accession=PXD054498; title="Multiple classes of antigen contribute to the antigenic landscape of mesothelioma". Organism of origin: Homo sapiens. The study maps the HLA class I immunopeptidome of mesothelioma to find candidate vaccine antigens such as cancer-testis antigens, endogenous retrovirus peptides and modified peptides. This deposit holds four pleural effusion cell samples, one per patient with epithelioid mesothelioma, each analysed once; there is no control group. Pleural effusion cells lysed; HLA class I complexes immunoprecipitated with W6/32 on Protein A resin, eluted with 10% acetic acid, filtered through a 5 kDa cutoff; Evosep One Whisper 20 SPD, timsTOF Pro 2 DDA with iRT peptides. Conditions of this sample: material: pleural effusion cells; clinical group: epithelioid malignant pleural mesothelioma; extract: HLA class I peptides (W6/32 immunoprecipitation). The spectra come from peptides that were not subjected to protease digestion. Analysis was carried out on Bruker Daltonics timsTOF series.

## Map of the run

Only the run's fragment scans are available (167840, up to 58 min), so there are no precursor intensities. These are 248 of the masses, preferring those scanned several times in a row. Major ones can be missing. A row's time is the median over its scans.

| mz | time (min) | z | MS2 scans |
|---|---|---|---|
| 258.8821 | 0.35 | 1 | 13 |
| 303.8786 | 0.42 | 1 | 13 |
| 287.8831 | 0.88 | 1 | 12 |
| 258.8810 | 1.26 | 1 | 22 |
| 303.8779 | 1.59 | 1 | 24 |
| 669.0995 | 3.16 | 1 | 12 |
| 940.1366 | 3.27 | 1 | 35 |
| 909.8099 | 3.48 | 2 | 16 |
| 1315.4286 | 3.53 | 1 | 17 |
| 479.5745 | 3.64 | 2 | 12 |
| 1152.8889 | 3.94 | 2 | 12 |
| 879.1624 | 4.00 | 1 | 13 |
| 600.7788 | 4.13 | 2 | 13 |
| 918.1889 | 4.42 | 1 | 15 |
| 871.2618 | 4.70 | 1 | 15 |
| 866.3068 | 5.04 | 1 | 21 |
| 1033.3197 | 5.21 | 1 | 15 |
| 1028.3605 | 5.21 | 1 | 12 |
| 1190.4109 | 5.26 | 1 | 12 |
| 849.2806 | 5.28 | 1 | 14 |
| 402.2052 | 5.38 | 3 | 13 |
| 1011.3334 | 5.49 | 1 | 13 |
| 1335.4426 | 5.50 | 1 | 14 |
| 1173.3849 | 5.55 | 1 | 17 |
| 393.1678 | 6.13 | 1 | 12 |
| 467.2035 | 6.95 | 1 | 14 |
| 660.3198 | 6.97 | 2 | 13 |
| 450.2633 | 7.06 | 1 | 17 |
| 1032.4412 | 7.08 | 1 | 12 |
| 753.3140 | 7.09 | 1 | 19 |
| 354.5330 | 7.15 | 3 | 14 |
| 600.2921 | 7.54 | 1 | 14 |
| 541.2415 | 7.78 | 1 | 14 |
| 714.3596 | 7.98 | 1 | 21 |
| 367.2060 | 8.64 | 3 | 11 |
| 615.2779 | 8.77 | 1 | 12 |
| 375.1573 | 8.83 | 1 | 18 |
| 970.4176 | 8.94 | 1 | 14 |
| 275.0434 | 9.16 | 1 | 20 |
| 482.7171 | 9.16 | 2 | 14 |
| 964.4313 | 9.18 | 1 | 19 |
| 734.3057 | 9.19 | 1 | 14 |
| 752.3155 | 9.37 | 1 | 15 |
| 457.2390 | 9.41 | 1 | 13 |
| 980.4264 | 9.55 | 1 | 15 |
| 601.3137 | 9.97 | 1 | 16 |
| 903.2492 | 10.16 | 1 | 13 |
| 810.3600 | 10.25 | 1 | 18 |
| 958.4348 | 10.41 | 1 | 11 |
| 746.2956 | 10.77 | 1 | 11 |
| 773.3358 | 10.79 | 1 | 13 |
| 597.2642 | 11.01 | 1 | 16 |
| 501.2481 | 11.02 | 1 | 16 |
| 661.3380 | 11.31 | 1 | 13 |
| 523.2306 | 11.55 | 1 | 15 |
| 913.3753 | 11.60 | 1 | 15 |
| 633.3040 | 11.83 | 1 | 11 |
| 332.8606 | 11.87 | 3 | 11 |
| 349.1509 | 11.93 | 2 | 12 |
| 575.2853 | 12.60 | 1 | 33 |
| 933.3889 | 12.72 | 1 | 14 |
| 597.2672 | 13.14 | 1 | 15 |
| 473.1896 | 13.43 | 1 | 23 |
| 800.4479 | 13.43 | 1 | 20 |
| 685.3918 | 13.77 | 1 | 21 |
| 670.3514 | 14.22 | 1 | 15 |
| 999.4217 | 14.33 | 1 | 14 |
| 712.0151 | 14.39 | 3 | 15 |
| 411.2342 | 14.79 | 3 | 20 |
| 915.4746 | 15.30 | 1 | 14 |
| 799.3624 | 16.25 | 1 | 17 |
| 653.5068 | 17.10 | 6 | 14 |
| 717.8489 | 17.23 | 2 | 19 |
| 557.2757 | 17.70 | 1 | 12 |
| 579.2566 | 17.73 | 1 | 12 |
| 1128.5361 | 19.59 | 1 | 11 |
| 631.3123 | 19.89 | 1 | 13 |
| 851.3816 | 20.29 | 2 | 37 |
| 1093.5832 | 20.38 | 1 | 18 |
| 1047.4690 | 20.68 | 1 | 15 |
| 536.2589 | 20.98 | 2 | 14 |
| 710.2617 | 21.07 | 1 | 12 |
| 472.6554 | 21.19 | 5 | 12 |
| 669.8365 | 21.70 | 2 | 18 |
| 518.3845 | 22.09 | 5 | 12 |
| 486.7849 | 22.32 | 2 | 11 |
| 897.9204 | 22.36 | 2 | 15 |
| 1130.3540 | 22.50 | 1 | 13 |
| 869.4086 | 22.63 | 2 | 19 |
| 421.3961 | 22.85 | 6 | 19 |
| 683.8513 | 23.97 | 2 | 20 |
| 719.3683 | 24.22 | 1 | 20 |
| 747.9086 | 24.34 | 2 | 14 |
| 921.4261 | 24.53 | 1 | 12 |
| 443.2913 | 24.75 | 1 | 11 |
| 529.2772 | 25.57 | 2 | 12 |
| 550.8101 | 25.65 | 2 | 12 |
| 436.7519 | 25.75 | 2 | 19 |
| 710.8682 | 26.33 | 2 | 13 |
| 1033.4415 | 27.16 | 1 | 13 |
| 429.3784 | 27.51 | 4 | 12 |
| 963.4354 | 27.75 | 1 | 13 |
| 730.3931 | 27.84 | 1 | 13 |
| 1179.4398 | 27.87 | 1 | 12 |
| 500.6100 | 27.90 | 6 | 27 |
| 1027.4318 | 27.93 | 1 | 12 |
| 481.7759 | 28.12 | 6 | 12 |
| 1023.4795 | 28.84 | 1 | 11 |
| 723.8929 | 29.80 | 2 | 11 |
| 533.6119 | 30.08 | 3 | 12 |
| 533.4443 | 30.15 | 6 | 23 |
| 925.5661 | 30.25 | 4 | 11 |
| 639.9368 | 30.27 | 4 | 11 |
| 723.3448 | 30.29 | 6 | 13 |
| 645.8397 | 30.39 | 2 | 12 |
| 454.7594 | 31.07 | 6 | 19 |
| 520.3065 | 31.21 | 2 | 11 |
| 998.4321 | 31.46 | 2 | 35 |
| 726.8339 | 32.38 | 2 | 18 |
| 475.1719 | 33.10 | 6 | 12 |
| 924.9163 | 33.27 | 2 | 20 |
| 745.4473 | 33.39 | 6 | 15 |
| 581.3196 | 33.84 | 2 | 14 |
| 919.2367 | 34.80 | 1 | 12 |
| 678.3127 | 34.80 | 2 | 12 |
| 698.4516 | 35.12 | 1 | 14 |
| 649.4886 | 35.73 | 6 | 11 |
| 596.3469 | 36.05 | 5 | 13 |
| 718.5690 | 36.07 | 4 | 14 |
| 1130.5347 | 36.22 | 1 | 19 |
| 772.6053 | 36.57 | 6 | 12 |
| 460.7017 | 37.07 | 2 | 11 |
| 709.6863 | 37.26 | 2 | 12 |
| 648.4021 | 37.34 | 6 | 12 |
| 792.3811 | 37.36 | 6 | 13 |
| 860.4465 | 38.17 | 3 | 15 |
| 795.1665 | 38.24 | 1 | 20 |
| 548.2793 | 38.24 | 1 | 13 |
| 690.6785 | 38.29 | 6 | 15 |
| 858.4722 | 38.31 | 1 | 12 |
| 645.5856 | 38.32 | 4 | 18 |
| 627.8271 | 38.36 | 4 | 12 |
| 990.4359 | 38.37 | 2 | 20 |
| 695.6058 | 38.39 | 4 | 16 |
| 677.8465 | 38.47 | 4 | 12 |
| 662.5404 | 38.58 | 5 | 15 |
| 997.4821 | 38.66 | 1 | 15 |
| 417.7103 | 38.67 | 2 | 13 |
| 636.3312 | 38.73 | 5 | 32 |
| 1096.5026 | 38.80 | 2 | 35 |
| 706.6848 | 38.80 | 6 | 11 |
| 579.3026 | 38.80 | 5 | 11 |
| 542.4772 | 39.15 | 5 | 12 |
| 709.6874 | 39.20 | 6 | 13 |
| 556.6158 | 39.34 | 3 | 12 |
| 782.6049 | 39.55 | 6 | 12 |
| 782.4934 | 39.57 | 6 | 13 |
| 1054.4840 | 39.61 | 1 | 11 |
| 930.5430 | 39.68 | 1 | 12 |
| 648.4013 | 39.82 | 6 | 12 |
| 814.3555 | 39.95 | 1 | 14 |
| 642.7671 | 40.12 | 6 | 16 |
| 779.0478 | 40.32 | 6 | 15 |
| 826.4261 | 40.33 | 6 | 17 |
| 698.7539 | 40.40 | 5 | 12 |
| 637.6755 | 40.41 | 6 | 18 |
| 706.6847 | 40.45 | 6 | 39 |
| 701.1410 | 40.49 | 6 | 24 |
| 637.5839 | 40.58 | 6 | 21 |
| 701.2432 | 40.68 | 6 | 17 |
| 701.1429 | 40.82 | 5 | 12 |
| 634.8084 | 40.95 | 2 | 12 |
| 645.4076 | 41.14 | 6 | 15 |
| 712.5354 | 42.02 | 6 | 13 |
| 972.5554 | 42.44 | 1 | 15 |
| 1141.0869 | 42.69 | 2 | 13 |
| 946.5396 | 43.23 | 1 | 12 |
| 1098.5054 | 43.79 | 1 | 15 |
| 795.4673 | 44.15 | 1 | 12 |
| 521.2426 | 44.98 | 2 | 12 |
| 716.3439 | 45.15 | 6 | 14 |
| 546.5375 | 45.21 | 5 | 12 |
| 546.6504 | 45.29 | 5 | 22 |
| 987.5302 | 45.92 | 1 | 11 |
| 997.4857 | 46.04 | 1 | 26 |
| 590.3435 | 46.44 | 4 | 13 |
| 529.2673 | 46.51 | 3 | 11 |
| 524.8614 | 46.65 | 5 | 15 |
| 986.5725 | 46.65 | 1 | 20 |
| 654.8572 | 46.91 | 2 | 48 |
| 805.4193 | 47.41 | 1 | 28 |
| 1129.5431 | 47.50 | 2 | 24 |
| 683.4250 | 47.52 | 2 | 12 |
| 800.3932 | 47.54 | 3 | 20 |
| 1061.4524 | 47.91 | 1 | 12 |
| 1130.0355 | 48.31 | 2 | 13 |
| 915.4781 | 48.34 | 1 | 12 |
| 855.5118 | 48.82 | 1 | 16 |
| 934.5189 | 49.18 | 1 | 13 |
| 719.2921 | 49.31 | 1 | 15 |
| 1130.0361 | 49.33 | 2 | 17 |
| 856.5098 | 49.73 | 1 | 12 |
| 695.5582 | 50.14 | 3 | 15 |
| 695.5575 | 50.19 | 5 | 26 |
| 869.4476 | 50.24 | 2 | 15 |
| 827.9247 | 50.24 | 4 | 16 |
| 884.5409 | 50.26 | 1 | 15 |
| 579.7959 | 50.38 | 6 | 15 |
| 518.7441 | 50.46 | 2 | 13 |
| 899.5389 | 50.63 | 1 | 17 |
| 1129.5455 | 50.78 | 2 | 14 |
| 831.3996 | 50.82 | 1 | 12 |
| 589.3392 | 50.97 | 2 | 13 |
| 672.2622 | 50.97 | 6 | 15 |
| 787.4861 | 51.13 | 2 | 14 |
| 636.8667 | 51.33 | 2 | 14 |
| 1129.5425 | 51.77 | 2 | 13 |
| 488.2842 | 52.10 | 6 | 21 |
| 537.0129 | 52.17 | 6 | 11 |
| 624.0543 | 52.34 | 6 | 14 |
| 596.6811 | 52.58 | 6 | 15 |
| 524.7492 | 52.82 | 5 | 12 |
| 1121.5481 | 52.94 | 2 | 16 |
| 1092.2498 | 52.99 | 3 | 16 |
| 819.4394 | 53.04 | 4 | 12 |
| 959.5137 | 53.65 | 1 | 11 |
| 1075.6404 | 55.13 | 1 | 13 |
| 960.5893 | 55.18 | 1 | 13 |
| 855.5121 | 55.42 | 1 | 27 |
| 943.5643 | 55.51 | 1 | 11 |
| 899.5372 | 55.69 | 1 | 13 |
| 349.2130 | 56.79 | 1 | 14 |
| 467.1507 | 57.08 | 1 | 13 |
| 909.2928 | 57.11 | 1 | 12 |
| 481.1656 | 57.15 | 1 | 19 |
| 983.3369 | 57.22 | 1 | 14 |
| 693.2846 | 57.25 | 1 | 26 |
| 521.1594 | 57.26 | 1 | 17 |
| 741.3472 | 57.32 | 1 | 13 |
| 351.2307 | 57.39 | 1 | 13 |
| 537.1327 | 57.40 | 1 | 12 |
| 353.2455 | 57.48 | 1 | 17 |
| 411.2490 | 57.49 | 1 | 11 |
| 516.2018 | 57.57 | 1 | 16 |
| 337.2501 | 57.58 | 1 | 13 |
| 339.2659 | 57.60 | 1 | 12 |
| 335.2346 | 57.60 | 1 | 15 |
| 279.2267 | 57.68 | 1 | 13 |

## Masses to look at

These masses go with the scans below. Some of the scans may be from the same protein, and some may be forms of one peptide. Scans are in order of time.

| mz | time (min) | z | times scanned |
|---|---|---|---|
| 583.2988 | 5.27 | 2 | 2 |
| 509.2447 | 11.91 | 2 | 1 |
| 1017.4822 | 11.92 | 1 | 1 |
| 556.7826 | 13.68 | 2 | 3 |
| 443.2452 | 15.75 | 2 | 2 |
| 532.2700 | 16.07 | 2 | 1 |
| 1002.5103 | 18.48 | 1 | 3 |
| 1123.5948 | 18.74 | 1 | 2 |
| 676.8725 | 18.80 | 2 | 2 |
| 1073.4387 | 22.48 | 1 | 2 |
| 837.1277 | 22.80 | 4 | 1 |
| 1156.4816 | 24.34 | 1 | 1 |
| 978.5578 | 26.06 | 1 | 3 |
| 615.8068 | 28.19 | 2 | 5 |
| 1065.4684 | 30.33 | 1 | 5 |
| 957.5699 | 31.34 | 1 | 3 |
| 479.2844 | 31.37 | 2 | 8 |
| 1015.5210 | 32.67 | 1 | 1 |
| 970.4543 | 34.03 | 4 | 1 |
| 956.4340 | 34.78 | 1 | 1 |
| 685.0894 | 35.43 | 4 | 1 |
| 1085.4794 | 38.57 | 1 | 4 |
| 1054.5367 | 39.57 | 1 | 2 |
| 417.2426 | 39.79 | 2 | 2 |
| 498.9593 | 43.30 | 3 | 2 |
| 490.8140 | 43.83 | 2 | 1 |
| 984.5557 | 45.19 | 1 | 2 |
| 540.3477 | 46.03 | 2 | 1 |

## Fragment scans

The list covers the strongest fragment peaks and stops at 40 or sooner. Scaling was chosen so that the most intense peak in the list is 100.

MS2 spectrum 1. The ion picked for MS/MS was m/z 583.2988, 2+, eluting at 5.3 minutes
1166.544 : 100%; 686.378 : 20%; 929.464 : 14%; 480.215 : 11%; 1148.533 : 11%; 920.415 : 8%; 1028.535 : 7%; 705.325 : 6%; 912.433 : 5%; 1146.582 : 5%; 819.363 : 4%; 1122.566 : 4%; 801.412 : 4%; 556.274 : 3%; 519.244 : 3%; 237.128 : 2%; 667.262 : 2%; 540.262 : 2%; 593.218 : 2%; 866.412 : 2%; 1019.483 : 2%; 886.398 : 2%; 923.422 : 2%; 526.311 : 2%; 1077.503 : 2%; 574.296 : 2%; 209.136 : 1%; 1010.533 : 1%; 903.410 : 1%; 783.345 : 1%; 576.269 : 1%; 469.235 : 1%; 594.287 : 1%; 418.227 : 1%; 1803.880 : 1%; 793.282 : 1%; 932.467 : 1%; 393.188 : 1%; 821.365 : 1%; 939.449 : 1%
Interpreted peaks:
a2	209.136
b2	237.128
b4	480.215
p-H2O++	574.296
y6	686.378
b6	705.325
y7	801.412
b7	819.363
y8-NH3	912.433
b8	920.415
y8	929.464
y9-H2O	1010.533
b9	1019.483
y9	1028.535
Assignment: HVQDPQNTVK
Confidence: high
Source protein: Integrator complex subunit 4 (INTS4, Q96HW7)

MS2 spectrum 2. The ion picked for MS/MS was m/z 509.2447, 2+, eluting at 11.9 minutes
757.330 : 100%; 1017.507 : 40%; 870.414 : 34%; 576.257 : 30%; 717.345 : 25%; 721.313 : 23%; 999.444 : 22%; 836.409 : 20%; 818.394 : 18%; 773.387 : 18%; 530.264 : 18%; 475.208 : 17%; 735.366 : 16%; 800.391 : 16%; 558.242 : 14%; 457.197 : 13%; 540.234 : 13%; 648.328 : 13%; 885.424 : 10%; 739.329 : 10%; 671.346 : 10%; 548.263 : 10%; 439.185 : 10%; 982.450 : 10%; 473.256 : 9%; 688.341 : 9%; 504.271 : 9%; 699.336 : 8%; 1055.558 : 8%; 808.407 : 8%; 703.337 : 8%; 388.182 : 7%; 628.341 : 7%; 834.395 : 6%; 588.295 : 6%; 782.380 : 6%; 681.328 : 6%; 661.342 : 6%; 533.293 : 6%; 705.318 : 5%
Interpreted peaks:
internal KDGS	388.182
y4-H2O	439.185
y4	457.197
b4	504.271
b6	648.328
b7-H2O	717.345
b7	735.366
y7-H2O	739.329
y7	757.330
a8	808.407
b8-H2O	818.394
b8	836.409
y8	870.414
Assignment: FIKDGSSTY
Confidence: high
Source protein: Protein THEMIS2 (THEMIS2, Q5TEJ8)

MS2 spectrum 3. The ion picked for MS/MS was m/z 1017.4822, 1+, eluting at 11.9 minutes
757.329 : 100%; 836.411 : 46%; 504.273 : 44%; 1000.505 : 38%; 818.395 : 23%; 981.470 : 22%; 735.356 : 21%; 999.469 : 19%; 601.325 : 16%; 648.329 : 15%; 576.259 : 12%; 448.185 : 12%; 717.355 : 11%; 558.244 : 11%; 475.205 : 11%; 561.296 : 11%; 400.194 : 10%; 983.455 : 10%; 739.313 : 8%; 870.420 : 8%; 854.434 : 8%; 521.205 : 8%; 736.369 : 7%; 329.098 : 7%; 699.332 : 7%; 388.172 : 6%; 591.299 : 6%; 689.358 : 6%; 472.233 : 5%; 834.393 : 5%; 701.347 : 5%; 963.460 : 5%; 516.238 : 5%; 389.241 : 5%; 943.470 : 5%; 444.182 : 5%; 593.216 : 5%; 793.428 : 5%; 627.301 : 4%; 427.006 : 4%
Same neutral mass as scan 2, at another charge and at about the same time. The peaks in common include scan 2's b4, b6, b7, b8, y7 and y8.
Interpreted peaks:
internal KDGS	388.172
b3	389.241
b4	504.273
b5	561.296
b6	648.329
b7-H2O	717.355
b7	735.356
b7 13C	736.369
y7-H2O	739.313
y7	757.329
b8-H2O	818.395
b8	836.411
y8	870.420
p-H2O	999.469
Assignment: FIKDGSSTY
Confidence: high
Source protein: Protein THEMIS2 (THEMIS2, Q5TEJ8)

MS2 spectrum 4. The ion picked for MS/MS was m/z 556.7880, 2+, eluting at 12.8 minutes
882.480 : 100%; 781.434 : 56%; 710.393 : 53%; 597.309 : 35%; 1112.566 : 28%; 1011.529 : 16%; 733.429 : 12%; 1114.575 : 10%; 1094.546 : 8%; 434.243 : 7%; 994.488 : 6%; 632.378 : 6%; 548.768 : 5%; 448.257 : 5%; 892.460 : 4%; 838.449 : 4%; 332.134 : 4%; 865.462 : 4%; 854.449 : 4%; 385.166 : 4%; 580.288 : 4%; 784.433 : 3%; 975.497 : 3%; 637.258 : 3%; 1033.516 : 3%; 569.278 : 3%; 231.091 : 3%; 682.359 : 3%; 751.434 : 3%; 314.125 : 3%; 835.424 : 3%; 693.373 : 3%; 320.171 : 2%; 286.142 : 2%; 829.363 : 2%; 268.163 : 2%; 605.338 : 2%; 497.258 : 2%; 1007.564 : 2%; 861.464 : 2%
Interpreted peaks:
b2	231.091
b3-H2O	314.125
internal YR	320.171
b3	332.134
b4-H2O	385.166
y3	434.243
internal YRK	448.257
y8-H2O++	497.258
y4-NH3	580.288
y4	597.309
y5-NH3	693.373
y5	710.393
y6	781.434
b7	835.424
y7-NH3	865.462
y7	882.480
y8-NH3	994.488
y8	1011.529
p	1112.566
Assignment: TETALYRKM
Confidence: high
Source protein: Peptidyl-prolyl cis-trans isomerase FKBP8 (FKBP8, Q14318)

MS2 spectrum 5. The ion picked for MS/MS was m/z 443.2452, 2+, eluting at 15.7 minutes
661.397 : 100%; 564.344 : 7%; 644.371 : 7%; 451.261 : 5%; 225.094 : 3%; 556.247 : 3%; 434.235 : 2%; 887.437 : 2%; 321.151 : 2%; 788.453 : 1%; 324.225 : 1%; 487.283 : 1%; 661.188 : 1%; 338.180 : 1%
Interpreted peaks:
b2	225.094
y2-NH3	321.151
internal PII	324.225
y2	338.180
p-H2O++	434.235
y3	451.261
internal PIIY	487.283
y4	564.344
y5-NH3	644.371
y5	661.397
Assignment: SHPIIYR
Confidence: fairly high
Runners-up: SHLLLLCS, very low
Different peptides fit this precursor.

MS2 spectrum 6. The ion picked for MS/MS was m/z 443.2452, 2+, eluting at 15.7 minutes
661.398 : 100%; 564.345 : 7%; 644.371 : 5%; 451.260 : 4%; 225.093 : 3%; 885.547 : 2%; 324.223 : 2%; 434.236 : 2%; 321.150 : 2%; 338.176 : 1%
Interpreted peaks:
b2	225.093
b3	338.176
p-H2O++	434.236
b4	451.260
b5	564.345
y6	661.398
Assignment: SHLLLLCS
Confidence: fairly high
Runners-up: SHPIIYR, very low
Different peptides fit this precursor.
Source protein: Solute carrier family 23 member 3 (SLC23A3, Q6PIS1)

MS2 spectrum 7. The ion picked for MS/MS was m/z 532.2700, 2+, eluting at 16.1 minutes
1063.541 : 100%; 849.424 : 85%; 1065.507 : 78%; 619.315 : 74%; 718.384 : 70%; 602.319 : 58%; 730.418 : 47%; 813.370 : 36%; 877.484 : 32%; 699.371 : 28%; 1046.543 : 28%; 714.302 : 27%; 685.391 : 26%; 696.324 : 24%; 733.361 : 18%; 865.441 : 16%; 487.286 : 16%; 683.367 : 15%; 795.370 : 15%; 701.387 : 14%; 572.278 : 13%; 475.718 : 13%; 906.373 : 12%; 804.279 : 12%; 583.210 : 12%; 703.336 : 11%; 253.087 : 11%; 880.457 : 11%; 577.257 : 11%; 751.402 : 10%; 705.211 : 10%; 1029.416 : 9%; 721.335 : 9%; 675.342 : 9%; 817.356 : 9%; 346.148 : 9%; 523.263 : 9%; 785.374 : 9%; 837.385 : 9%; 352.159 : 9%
Interpreted peaks:
y4	487.286
p-H2O++	523.263
b5	577.257
y5	602.319
y6	730.418
y7	877.484
p	1063.541
Assignment: DAFKDALQR
Confidence: fairly high
Source protein: Far upstream element-binding protein 1 (FUBP1, Q96AE4)

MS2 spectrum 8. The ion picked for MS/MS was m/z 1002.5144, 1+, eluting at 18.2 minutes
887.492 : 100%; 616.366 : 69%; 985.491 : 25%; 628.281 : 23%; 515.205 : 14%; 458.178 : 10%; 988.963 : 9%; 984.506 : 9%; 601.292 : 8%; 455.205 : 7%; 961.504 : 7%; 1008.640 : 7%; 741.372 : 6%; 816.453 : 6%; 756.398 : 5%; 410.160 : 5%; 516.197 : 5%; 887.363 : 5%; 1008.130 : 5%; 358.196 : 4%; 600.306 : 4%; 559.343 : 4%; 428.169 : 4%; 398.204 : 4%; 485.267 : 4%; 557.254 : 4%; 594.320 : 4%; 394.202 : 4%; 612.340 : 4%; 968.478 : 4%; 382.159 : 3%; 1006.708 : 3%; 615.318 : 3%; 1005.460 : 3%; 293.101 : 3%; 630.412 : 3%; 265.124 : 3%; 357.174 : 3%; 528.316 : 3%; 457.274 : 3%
Interpreted peaks:
b5	458.178
b6	515.205
y5-NH3	528.316
y6	616.366
b7	628.281
b8	741.372
y8	816.453
y9	887.492
p-H2O	984.506
p-NH3	985.491
Assignment: DAAEAGLLSR
Confidence: high
Source protein: Synaptotagmin-11 (SYT11, Q9BT88)

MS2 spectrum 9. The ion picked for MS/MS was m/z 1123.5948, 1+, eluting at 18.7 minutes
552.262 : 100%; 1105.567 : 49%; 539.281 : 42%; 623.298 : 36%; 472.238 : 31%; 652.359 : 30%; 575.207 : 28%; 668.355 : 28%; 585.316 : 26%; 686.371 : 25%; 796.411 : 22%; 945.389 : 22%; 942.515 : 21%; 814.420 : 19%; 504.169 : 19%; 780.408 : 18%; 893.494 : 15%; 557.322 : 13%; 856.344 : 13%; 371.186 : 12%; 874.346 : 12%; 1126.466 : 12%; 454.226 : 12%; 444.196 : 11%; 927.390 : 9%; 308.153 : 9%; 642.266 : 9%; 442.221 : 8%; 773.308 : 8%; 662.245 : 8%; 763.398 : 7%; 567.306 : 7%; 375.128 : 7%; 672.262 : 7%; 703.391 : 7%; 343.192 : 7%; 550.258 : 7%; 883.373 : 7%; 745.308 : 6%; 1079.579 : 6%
Interpreted peaks:
internal TIQ	343.192
b4-H2O	454.226
b4	472.238
y4	539.281
a5	557.322
b5-H2O	567.306
b5	585.316
y5	652.359
b6-H2O	668.355
b6	686.371
y6-NH3	763.398
y6	780.408
b7-H2O	796.411
b7	814.420
y7	893.494
b8	942.515
p-H2O	1105.567
Assignment: ETIQITQKY
Confidence: high
Source protein: Vacuolar protein sorting-associated protein 8 homolog (VPS8, Q8N3P4)

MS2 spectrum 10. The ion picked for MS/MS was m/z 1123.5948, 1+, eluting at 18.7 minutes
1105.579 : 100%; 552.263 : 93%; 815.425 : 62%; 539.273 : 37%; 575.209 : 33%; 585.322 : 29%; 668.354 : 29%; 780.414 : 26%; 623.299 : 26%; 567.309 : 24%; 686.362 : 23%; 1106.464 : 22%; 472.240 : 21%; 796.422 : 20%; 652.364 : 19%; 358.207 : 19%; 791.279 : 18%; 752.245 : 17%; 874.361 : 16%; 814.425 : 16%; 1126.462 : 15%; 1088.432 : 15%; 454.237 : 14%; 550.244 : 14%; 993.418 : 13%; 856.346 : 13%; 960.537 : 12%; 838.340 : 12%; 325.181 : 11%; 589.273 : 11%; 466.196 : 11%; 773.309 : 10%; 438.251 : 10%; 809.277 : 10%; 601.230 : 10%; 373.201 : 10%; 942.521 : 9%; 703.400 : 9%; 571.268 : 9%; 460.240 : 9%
The same precursor as scan 9 and at about the same time. The peaks in common include that scan's b4, b5, b6, b7, b8, y4, y5 and y6.
Interpreted peaks:
internal TQK	358.207
b4-H2O	454.237
b4	472.240
y4	539.273
b5-H2O	567.309
b5	585.322
y5	652.364
b6-H2O	668.354
b6	686.362
y6	780.414
b7-H2O	796.422
b7	814.425
b8	942.521
p-H2O	1105.579
Assignment: ETIQITQKY
Confidence: high
Source protein: Vacuolar protein sorting-associated protein 8 homolog (VPS8, Q8N3P4)

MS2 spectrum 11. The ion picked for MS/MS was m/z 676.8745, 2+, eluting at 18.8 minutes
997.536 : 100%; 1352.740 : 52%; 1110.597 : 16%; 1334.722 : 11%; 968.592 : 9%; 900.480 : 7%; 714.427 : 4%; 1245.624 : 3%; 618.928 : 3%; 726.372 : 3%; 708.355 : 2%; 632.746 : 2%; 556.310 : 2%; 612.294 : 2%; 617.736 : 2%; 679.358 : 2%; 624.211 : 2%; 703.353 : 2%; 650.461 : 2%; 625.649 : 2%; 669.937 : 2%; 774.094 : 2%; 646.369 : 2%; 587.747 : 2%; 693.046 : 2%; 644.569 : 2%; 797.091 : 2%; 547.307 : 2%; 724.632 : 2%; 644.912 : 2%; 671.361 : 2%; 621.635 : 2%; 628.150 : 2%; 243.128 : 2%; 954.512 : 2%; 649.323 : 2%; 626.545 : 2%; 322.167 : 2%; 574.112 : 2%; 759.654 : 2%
Interpreted peaks:
b2	243.128
y10-NH3++	547.307
b7-H2O	708.355
y6	714.427
b7	726.372
y8	900.480
y9	997.536
y10	1110.597
p	1352.740
Assignment: ELLPGESNKIPR
Confidence: low
Source protein: Serglycin (SRGN, P10124), if the peptide is right

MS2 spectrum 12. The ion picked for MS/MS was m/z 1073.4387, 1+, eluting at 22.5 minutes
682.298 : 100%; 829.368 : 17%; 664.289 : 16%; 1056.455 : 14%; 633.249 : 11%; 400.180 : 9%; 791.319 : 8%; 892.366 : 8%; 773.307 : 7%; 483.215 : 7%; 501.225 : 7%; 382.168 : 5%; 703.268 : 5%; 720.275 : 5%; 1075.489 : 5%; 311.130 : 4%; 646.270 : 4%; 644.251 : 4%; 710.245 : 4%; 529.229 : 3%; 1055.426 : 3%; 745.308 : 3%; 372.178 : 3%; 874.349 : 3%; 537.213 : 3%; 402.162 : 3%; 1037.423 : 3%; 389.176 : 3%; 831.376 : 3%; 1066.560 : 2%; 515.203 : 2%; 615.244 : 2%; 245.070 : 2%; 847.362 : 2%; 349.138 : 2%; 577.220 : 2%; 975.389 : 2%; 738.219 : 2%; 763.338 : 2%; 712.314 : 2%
Interpreted peaks:
b2	245.070
internal FPGS	389.176
internal PGSSA	400.180
internal PGSSAT	501.225
b6-H2O	615.244
b6	633.249
y7-H2O	664.289
y7	682.298
b7	720.275
b8-H2O	773.307
b8	791.319
y8	829.368
b9-H2O	874.349
b9	892.366
p-H2O	1055.426
Assignment: DEFPGSSATY
Confidence: high
Source protein: tRNA N(3)-cytidine methyltransferase METTL2A (METTL2A, Q96IZ6) (or a close relative)

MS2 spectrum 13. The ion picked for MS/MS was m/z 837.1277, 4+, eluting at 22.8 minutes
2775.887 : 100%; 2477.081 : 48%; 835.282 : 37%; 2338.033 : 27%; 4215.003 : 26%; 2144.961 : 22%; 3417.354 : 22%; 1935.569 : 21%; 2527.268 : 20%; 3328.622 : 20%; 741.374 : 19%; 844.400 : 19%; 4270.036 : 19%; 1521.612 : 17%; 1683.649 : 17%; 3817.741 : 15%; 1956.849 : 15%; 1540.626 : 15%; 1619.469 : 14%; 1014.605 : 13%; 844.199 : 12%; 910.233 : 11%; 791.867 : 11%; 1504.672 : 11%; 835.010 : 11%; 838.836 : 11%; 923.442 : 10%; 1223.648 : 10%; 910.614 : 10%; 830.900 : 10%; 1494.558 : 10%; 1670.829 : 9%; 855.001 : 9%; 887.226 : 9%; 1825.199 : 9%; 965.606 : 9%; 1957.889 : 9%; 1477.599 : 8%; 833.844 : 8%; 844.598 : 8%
Interpreted peaks: none
Assignment: no peptide assigned

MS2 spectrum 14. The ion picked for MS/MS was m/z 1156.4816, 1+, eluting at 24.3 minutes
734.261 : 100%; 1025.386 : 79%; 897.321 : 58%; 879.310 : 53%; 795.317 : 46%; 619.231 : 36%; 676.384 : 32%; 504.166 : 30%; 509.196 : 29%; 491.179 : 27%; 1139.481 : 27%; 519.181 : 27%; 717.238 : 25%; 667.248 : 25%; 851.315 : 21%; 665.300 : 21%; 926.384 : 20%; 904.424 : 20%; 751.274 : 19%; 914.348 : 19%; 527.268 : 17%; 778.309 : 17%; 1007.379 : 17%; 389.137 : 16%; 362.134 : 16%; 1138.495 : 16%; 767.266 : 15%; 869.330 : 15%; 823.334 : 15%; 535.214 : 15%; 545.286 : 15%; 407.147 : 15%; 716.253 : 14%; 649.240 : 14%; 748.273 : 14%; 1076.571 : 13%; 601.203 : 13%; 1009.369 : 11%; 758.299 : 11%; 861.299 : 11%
Interpreted peaks:
b3	362.134
internal QDY	407.147
b4	491.179
internal MEQD	504.166
internal QDYQ	535.214
b5	619.231
b6-H2O	716.253
b6-NH3	717.238
b6	734.261
y6-NH3	778.309
a7	869.330
b7-H2O	879.310
b7	897.321
y7	926.384
b8-H2O	1007.379
b8	1025.386
Assignment: TEMEQDYQL
Confidence: high
Source protein: Serglycin (SRGN, P10124)

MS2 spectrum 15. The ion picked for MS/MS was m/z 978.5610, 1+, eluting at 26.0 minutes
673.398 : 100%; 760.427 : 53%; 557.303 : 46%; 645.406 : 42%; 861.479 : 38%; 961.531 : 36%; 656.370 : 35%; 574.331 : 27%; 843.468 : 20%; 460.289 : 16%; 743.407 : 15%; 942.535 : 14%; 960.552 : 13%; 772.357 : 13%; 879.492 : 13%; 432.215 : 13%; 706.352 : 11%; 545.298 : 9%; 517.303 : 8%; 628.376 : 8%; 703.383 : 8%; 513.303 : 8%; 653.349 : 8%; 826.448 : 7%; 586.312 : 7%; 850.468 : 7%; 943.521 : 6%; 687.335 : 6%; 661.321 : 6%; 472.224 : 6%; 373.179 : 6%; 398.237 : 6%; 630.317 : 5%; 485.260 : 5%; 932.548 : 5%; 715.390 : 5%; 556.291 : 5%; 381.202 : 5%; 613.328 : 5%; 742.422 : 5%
Interpreted peaks:
internal LANV	398.237
b4	460.289
b5-NH3	557.303
b5	574.331
a6	645.406
b6-NH3	656.370
b6	673.398
b7-H2O	742.422
b7-NH3	743.407
b7	760.427
b8-H2O	843.468
y8	850.468
b8	861.479
p-H2O	960.552
p-NH3	961.531
Assignment: KFLANVSTV
Confidence: high
Source protein: Hemoglobin subunit alpha (HBA, P01966, Bos taurus) (or a close relative), a common contaminant

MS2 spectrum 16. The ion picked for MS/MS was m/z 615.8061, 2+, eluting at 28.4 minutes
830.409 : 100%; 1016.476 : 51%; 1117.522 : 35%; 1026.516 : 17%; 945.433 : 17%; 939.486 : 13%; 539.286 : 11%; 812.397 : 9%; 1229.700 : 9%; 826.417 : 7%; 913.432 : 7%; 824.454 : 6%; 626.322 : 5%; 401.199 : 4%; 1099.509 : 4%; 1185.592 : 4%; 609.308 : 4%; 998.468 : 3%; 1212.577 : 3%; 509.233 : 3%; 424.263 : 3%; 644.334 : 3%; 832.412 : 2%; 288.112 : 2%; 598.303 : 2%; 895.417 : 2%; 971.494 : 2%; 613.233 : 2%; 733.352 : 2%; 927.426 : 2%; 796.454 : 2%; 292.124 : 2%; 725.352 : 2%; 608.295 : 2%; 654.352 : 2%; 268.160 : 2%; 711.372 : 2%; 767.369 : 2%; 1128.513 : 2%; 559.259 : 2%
Interpreted peaks:
b3-H2O	268.160
internal TAD	288.112
y2	292.124
b4	401.199
internal PRGI	424.263
internal PRGID	539.286
y10++	559.259
internal PRGIDS	626.322
b6	654.352
b7	711.372
y6	733.352
a8	796.454
y7-H2O	812.397
b8	824.454
y7	830.409
y8-H2O	927.426
b9	939.486
y8	945.433
y9-H2O	998.468
y9	1016.476
b10	1026.516
y10-H2O	1099.509
y10	1117.522
Assignment: ITADPRGIDSW
Confidence: high
Source protein: RasGAP-activating-like protein 1 (RASAL1, O95294)

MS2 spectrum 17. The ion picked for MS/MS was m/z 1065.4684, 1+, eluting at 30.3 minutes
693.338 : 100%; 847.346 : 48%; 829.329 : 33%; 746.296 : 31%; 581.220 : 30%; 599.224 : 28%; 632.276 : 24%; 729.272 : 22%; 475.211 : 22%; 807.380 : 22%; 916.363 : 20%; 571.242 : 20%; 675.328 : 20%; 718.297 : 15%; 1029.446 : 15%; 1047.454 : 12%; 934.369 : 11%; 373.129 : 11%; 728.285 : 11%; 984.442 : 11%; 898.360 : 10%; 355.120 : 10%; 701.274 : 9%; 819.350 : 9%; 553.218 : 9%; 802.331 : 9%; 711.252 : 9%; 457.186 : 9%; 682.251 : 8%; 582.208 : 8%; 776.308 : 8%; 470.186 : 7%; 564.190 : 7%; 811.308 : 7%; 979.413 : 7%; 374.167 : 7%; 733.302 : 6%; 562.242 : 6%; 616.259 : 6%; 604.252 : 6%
Interpreted peaks:
b3	373.129
internal PEF	374.167
b4	470.186
internal PEFT	475.211
internal PEFTS	562.242
b5-H2O	581.220
b5-NH3	582.208
b5	599.224
y6-H2O	675.328
y6	693.338
a6	718.297
b6-H2O	728.285
b6-NH3	729.272
b6	746.296
y7	807.380
a7	819.350
b7-H2O	829.329
b7	847.346
b8-H2O	916.363
b8	934.369
p-H2O	1047.454
Assignment: EENPEFTSL
Confidence: high
Source protein: Protein THEMIS2 (THEMIS2, Q5TEJ8)

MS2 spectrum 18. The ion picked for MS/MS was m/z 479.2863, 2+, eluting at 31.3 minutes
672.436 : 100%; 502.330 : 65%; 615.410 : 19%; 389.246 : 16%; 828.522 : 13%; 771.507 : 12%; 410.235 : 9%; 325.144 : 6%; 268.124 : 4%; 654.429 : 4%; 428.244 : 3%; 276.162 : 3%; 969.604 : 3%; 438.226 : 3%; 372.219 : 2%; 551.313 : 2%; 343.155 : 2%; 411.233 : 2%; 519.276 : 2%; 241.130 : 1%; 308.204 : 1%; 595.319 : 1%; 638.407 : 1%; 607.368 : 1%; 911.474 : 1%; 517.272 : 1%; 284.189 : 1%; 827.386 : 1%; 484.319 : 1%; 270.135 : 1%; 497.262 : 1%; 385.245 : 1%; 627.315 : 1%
Interpreted peaks:
b3-H2O	268.124
y2	276.162
internal GIL	284.189
y5++	308.204
b4-H2O	325.144
b4	343.155
y3-NH3	372.219
y3	389.246
b5-H2O	438.226
y4-H2O	484.319
y4	502.330
b6-H2O	551.313
y5	615.410
y6-H2O	654.429
y6	672.436
y7	771.507
y8	828.522
Assignment: EGVGILLTR
Confidence: high
Source protein: Mitochondrial import inner membrane translocase subunit Tim17-B (TIMM17B, O60830)

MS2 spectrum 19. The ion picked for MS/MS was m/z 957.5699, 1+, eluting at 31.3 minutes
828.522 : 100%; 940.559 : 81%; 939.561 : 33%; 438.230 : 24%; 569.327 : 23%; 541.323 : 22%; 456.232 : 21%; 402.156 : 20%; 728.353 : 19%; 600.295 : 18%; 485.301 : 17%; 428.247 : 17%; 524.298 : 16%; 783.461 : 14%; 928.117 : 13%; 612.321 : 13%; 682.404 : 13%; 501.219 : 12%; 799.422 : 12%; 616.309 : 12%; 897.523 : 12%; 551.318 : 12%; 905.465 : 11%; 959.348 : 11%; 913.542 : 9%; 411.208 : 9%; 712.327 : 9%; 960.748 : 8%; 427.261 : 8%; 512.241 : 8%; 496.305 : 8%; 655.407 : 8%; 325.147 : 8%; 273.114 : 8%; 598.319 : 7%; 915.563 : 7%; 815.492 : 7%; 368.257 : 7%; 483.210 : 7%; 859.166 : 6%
Interpreted peaks:
b4-H2O	325.147
a5	428.247
b5-H2O	438.230
b5	456.232
y4-NH3	485.301
a6	541.323
b6-H2O	551.318
b6	569.327
y6-NH3	655.407
b7	682.404
b8	783.461
y8	828.522
p-H2O	939.561
p-NH3	940.559
Assignment: EGVGILLTR
Confidence: high
Source protein: Mitochondrial import inner membrane translocase subunit Tim17-B (TIMM17B, O60830)

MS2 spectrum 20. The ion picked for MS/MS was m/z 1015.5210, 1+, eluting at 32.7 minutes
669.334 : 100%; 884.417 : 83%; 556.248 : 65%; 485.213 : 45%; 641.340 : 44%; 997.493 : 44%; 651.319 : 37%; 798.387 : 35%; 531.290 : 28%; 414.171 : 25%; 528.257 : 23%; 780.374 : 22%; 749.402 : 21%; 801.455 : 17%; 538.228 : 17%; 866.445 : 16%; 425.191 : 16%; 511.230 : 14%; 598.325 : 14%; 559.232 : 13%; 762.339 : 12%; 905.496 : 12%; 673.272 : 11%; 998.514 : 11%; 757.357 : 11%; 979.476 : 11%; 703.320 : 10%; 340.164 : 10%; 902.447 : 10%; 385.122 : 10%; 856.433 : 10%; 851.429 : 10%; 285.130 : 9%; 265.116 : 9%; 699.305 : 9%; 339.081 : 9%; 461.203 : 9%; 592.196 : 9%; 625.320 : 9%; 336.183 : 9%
Interpreted peaks:
internal HF	285.130
b3	414.171
b4	485.213
a5	528.257
y5	531.290
b5-H2O	538.228
b5	556.248
a6	641.340
b6-H2O	651.319
b6	669.334
y7	749.402
b7-NH3	780.374
a8	856.433
b8	884.417
p-H2O	997.493
p-NH3	998.514
Assignment: EHFAALQSL
Confidence: low
Runners-up: TM(ox)VHALNTI, low
Different peptides fit this precursor.
Source protein: COMM domain-containing protein 9 (COMMD9, Q9P000), if the peptide is right

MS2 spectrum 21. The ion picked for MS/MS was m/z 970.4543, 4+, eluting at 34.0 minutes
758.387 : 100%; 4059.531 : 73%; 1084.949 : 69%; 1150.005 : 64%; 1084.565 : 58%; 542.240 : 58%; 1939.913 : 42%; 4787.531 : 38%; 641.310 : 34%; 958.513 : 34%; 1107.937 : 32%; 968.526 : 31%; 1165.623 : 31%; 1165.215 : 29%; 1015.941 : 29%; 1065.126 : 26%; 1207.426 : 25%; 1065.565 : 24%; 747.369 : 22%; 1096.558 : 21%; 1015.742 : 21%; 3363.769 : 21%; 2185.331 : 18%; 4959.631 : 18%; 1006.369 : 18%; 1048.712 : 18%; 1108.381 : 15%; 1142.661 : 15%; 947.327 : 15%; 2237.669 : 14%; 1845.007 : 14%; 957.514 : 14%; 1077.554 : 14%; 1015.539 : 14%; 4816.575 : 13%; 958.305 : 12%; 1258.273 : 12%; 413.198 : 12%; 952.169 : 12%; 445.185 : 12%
Interpreted peaks: none
Assignment: unassigned

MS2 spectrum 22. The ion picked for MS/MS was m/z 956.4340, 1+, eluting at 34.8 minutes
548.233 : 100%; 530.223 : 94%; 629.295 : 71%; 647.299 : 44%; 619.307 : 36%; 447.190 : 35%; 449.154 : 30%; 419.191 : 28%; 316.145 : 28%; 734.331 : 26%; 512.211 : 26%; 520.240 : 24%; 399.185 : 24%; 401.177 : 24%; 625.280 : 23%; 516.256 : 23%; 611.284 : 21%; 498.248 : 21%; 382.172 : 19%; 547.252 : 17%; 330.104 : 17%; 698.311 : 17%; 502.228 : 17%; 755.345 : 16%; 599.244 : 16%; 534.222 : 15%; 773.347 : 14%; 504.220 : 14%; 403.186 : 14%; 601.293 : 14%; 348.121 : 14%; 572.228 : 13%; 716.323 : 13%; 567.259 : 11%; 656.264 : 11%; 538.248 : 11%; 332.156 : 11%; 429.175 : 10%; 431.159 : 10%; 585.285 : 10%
Interpreted peaks:
internal SEV	316.145
internal MSE-H2O	330.104
internal MSE	348.121
b4-H2O	401.177
b4	419.191
internal VMSE	447.190
y5-H2O	520.240
b5-H2O	530.223
y5	538.248
b5	548.233
a6	619.307
y6	625.280
b6-H2O	629.295
b6	647.299
b7-H2O	716.323
b7	734.331
b8-H2O	773.347
Assignment: TVMSEVSGF
Confidence: high
Source protein: Bystin (BYSL, Q13895)

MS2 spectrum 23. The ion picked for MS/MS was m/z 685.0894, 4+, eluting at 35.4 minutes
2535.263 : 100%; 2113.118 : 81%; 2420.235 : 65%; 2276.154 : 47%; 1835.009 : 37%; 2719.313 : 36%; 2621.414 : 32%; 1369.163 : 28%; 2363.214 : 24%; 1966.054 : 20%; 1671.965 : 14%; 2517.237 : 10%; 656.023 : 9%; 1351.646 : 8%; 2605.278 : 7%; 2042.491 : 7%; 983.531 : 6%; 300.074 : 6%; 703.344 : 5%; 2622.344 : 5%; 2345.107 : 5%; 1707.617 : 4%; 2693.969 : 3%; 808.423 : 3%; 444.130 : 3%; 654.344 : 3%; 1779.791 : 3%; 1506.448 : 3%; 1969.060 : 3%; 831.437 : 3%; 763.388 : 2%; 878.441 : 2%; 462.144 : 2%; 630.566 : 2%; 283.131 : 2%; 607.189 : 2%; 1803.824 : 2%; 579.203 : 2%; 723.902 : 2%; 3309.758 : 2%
Interpreted peaks: none
Assignment: unidentified

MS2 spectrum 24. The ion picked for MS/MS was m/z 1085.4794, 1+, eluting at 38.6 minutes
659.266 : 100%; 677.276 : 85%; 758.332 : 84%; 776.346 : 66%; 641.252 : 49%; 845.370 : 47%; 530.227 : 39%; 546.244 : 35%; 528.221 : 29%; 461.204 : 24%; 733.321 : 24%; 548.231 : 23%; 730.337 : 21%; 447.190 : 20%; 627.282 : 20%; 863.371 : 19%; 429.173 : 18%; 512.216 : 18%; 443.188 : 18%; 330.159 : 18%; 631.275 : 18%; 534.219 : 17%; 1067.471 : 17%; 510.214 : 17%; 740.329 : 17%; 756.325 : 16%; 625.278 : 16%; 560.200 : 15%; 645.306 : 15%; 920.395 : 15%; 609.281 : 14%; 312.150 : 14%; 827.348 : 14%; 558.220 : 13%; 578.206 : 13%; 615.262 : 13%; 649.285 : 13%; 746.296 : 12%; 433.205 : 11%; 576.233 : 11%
Against scan 22, this peptide measures about 129.05 Da heavier. The peaks in common include scan 22's y6. Shifted by that mass: scan 22's b4 to 548.231 (b5 here), b5 to 677.276 (b6 here), b6 to 776.346 (b7 here), b7 to 863.371 (b8 here).
Interpreted peaks:
b3	330.159
a4	433.205
internal VMSE	447.190
b4	461.204
b5-H2O	530.227
b5	548.231
y6	625.278
a6	649.285
b6-H2O	659.266
b6	677.276
y7	756.325
b7-H2O	758.332
b7	776.346
b8-H2O	845.370
b8	863.371
b9	920.395
p-H2O	1067.471
Assignment: ETVMSEVSGF
Confidence: high
Source protein: Bystin (BYSL, Q13895)

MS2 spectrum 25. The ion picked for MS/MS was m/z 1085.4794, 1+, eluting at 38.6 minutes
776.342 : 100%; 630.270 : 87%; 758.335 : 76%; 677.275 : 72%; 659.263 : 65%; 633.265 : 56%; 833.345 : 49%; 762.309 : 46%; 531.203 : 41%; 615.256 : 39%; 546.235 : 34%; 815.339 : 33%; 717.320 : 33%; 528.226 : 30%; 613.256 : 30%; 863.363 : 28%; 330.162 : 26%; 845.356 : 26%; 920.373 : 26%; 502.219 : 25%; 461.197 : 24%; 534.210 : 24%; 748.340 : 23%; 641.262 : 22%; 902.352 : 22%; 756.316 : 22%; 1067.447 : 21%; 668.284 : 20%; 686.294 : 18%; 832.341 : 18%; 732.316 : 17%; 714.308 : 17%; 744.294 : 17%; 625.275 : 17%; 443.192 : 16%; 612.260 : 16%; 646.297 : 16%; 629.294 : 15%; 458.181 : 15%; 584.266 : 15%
The same precursor as scan 24 and at about the same time. Shared peaks include scan 24's b3, b4, b6, b7, b8, y6 and y7.
Interpreted peaks:
b3	330.162
b4	461.197
y6	625.275
b6-H2O	659.263
b6	677.275
a7	748.340
y7	756.316
b7-H2O	758.335
b7	776.342
b8-H2O	845.356
b8	863.363
p-H2O	1067.447
Assignment: ETVMSEVSGF
Confidence: high
Source protein: Bystin (BYSL, Q13895)

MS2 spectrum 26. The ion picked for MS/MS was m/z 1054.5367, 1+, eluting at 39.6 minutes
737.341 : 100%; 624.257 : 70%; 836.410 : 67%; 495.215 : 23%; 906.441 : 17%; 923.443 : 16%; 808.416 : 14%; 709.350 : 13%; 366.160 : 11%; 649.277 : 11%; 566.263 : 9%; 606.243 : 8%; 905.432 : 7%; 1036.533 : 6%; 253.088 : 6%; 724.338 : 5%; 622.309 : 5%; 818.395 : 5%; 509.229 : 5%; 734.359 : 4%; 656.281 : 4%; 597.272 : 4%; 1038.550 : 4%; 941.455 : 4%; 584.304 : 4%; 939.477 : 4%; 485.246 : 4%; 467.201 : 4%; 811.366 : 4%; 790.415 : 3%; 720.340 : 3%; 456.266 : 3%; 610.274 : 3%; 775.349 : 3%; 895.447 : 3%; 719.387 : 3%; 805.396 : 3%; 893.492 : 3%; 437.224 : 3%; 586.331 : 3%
Interpreted peaks:
b2	253.088
b4	495.215
internal HIEE	509.229
b5-H2O	606.243
b5	624.257
a6	709.350
b6	737.341
a7	808.416
b7-H2O	818.395
b7	836.410
a8	895.447
b8-H2O	905.432
b8	923.443
p-H2O	1036.533
Assignment: DHIEELVSL
Confidence: high
Source protein: Vacuolar protein sorting-associated protein 8 homolog (VPS8, Q8N3P4)

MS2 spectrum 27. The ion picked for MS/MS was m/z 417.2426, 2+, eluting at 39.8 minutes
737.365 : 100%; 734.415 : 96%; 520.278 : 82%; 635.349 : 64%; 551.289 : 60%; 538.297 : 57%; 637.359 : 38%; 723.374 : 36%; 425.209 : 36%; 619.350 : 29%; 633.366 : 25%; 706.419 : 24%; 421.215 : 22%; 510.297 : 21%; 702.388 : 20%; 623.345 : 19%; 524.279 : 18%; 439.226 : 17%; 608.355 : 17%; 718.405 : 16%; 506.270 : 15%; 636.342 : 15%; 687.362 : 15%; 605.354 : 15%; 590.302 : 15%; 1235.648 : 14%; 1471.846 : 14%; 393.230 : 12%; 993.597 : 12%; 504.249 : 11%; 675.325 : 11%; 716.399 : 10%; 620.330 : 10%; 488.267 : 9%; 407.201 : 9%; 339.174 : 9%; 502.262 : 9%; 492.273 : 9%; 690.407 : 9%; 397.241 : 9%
Interpreted peaks: none
Assignment: no peptide assigned

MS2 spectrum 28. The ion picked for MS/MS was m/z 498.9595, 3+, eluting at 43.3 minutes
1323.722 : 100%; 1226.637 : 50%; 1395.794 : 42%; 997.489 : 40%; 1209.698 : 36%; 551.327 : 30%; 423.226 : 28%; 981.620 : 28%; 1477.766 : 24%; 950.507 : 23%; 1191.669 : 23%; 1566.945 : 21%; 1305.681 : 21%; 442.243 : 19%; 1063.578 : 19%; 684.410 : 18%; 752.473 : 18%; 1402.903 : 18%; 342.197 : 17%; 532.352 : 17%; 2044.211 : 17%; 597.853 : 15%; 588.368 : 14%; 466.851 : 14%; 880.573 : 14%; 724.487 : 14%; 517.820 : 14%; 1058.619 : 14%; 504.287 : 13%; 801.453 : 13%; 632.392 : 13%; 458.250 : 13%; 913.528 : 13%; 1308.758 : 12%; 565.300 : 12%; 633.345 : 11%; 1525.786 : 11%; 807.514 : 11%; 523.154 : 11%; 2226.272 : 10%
Interpreted peaks: none
Assignment: unassigned

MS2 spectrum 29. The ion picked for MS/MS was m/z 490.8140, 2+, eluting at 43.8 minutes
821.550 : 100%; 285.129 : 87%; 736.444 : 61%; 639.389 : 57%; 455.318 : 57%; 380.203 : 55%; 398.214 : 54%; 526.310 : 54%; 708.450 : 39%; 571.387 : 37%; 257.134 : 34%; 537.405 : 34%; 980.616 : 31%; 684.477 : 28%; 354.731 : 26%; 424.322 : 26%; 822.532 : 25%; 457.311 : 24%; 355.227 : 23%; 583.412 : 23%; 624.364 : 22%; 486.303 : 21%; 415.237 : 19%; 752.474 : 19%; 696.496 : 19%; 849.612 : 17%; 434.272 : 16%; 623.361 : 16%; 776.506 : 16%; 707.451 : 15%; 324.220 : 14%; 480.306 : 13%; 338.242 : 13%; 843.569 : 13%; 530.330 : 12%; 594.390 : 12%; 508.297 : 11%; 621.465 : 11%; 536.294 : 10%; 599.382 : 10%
Interpreted peaks:
a2	257.134
b2	285.129
internal PLL	324.220
b3-H2O	380.203
b3	398.214
y4	455.318
internal FIKP	486.303
b4-H2O	508.297
b4	526.310
y5	583.412
b5	623.361
y6	696.496
a6	708.450
b6	736.444
y7	843.569
p	980.616
Assignment: HFIKPLLL
Confidence: high
Source protein: Protein THEMIS2 (THEMIS2, Q5TEJ8)

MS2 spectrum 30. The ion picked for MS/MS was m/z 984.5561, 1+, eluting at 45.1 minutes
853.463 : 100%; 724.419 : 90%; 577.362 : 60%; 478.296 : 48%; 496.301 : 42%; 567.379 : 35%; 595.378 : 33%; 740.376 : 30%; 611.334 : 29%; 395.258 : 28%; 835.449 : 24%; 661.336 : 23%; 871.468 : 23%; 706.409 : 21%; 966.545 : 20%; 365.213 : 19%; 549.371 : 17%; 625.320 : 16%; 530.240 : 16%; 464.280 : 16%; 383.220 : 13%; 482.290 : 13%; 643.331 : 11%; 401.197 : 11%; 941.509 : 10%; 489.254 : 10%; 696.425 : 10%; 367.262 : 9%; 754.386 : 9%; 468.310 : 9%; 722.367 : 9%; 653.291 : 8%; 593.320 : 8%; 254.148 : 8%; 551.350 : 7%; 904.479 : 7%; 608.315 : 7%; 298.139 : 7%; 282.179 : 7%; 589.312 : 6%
Interpreted peaks:
internal PIA	282.179
a4	367.262
internal PIAT	383.220
b4	395.258
internal ATVE	401.197
a5	468.310
b5-H2O	478.296
internal PIATV	482.290
y4	489.254
b5	496.301
a6	567.379
b6-H2O	577.362
b6	595.378
internal PIATVE	611.334
y6-H2O	643.331
y6	661.336
a7	696.425
b7-H2O	706.409
b7	724.419
b8-H2O	835.449
b8	853.463
y8	871.468
p-H2O	966.545
Assignment: LPIATVEEL
Confidence: high
Source protein: Protein THEMIS2 (THEMIS2, Q5TEJ8)

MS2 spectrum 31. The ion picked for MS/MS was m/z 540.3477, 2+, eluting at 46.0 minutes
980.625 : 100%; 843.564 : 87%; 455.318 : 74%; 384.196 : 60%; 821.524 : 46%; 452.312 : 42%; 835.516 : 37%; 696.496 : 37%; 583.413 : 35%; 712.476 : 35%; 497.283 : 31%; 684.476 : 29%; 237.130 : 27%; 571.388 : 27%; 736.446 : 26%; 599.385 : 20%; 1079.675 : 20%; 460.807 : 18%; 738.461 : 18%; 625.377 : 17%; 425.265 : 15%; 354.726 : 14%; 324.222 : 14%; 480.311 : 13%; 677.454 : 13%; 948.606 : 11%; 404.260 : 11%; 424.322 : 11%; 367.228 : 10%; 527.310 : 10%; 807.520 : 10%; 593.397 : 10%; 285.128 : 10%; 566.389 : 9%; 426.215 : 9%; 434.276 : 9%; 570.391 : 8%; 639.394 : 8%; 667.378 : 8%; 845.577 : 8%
Relative to scan 29, this peptide measures about 99.07 Da heavier. Recurring here: that scan's y4, y5, y6 and y7. Shifted by that mass: scan 29's b2 to 384.196 (b3 here), b3 to 497.283 (b4 here), b4 to 625.377 (b5 here), b6 to 835.516 (b7 here).
Interpreted peaks:
b2	237.130
internal HF	285.128
internal PLL	324.222
b3	384.196
y4	455.318
b4	497.283
y5-NH3	566.389
y5	583.413
b5	625.377
y6	696.496
a7	807.520
b7	835.516
y7	843.564
b8	948.606
y8	980.625
p	1079.675
Assignment: VHFIKPLLL
Confidence: high
Source protein: Protein THEMIS2 (THEMIS2, Q5TEJ8)

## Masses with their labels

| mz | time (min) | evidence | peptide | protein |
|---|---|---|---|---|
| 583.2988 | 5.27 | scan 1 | HVQDPQNTVK | INTS4 |
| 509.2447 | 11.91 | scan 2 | FIKDGSSTY | THEMIS2 |
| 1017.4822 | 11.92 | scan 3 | FIKDGSSTY | THEMIS2 |
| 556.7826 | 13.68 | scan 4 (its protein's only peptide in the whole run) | TETALYRKM | FKBP8 (rests on one peptide) |
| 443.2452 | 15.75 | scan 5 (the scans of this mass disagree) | SHPIIYR | - |
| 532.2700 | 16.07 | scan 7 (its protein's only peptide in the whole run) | DAFKDALQR | FUBP1 (rests on one peptide) |
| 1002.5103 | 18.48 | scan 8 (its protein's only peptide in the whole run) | DAAEAGLLSR | SYT11 (rests on one peptide) |
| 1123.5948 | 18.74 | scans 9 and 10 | ETIQITQKY | VPS8 |
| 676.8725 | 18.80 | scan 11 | ELLPGESNKIPR (uncertain) | SRGN, if the peptide is right |
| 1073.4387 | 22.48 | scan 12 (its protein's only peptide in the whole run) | DEFPGSSATY | METTL2A (or a close relative) (rests on one peptide) |
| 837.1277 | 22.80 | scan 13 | unassigned | - |
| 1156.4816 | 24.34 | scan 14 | TEMEQDYQL | SRGN |
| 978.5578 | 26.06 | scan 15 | KFLANVSTV | HBA of Bos taurus (or a close relative), a contaminant |
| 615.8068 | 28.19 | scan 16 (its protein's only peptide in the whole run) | ITADPRGIDSW | RASAL1 (rests on one peptide) |
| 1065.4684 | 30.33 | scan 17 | EENPEFTSL | THEMIS2 |
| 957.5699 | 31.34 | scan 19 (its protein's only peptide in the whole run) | EGVGILLTR | TIMM17B (rests on one peptide) |
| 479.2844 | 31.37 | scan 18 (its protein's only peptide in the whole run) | EGVGILLTR | TIMM17B (rests on one peptide) |
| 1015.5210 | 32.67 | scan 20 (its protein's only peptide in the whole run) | EHFAALQSL (uncertain) | COMMD9, if the peptide is right (rests on one peptide) |
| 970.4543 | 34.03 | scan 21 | unassigned | - |
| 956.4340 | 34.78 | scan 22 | TVMSEVSGF | BYSL |
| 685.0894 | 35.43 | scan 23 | unassigned | - |
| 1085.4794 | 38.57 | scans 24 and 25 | ETVMSEVSGF | BYSL |
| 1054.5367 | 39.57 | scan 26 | DHIEELVSL | VPS8 |
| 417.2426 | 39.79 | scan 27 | unassigned | - |
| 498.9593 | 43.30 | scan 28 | unassigned | - |
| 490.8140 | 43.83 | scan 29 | HFIKPLLL | THEMIS2 |
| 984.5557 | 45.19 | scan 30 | LPIATVEEL | THEMIS2 |
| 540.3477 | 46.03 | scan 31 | VHFIKPLLL | THEMIS2 |

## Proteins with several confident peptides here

- Scans 2, 3, 17, 29, 30 and 31: 5 peptides of Protein THEMIS2 (THEMIS2, Q5TEJ8). These scans cover residues 241-249, 360-368, 523-531 and 597-605 of its 643 residues.
- Scans 9, 10 and 26: 2 peptides of Vacuolar protein sorting-associated protein 8 homolog (VPS8, Q8N3P4). These scans cover residues 963-971 and 1058-1066 of its 1428 residues.
- Scans 22, 24 and 25: 2 peptides of Bystin (BYSL, Q13895). These scans cover residues 163-172 of its 437 residues.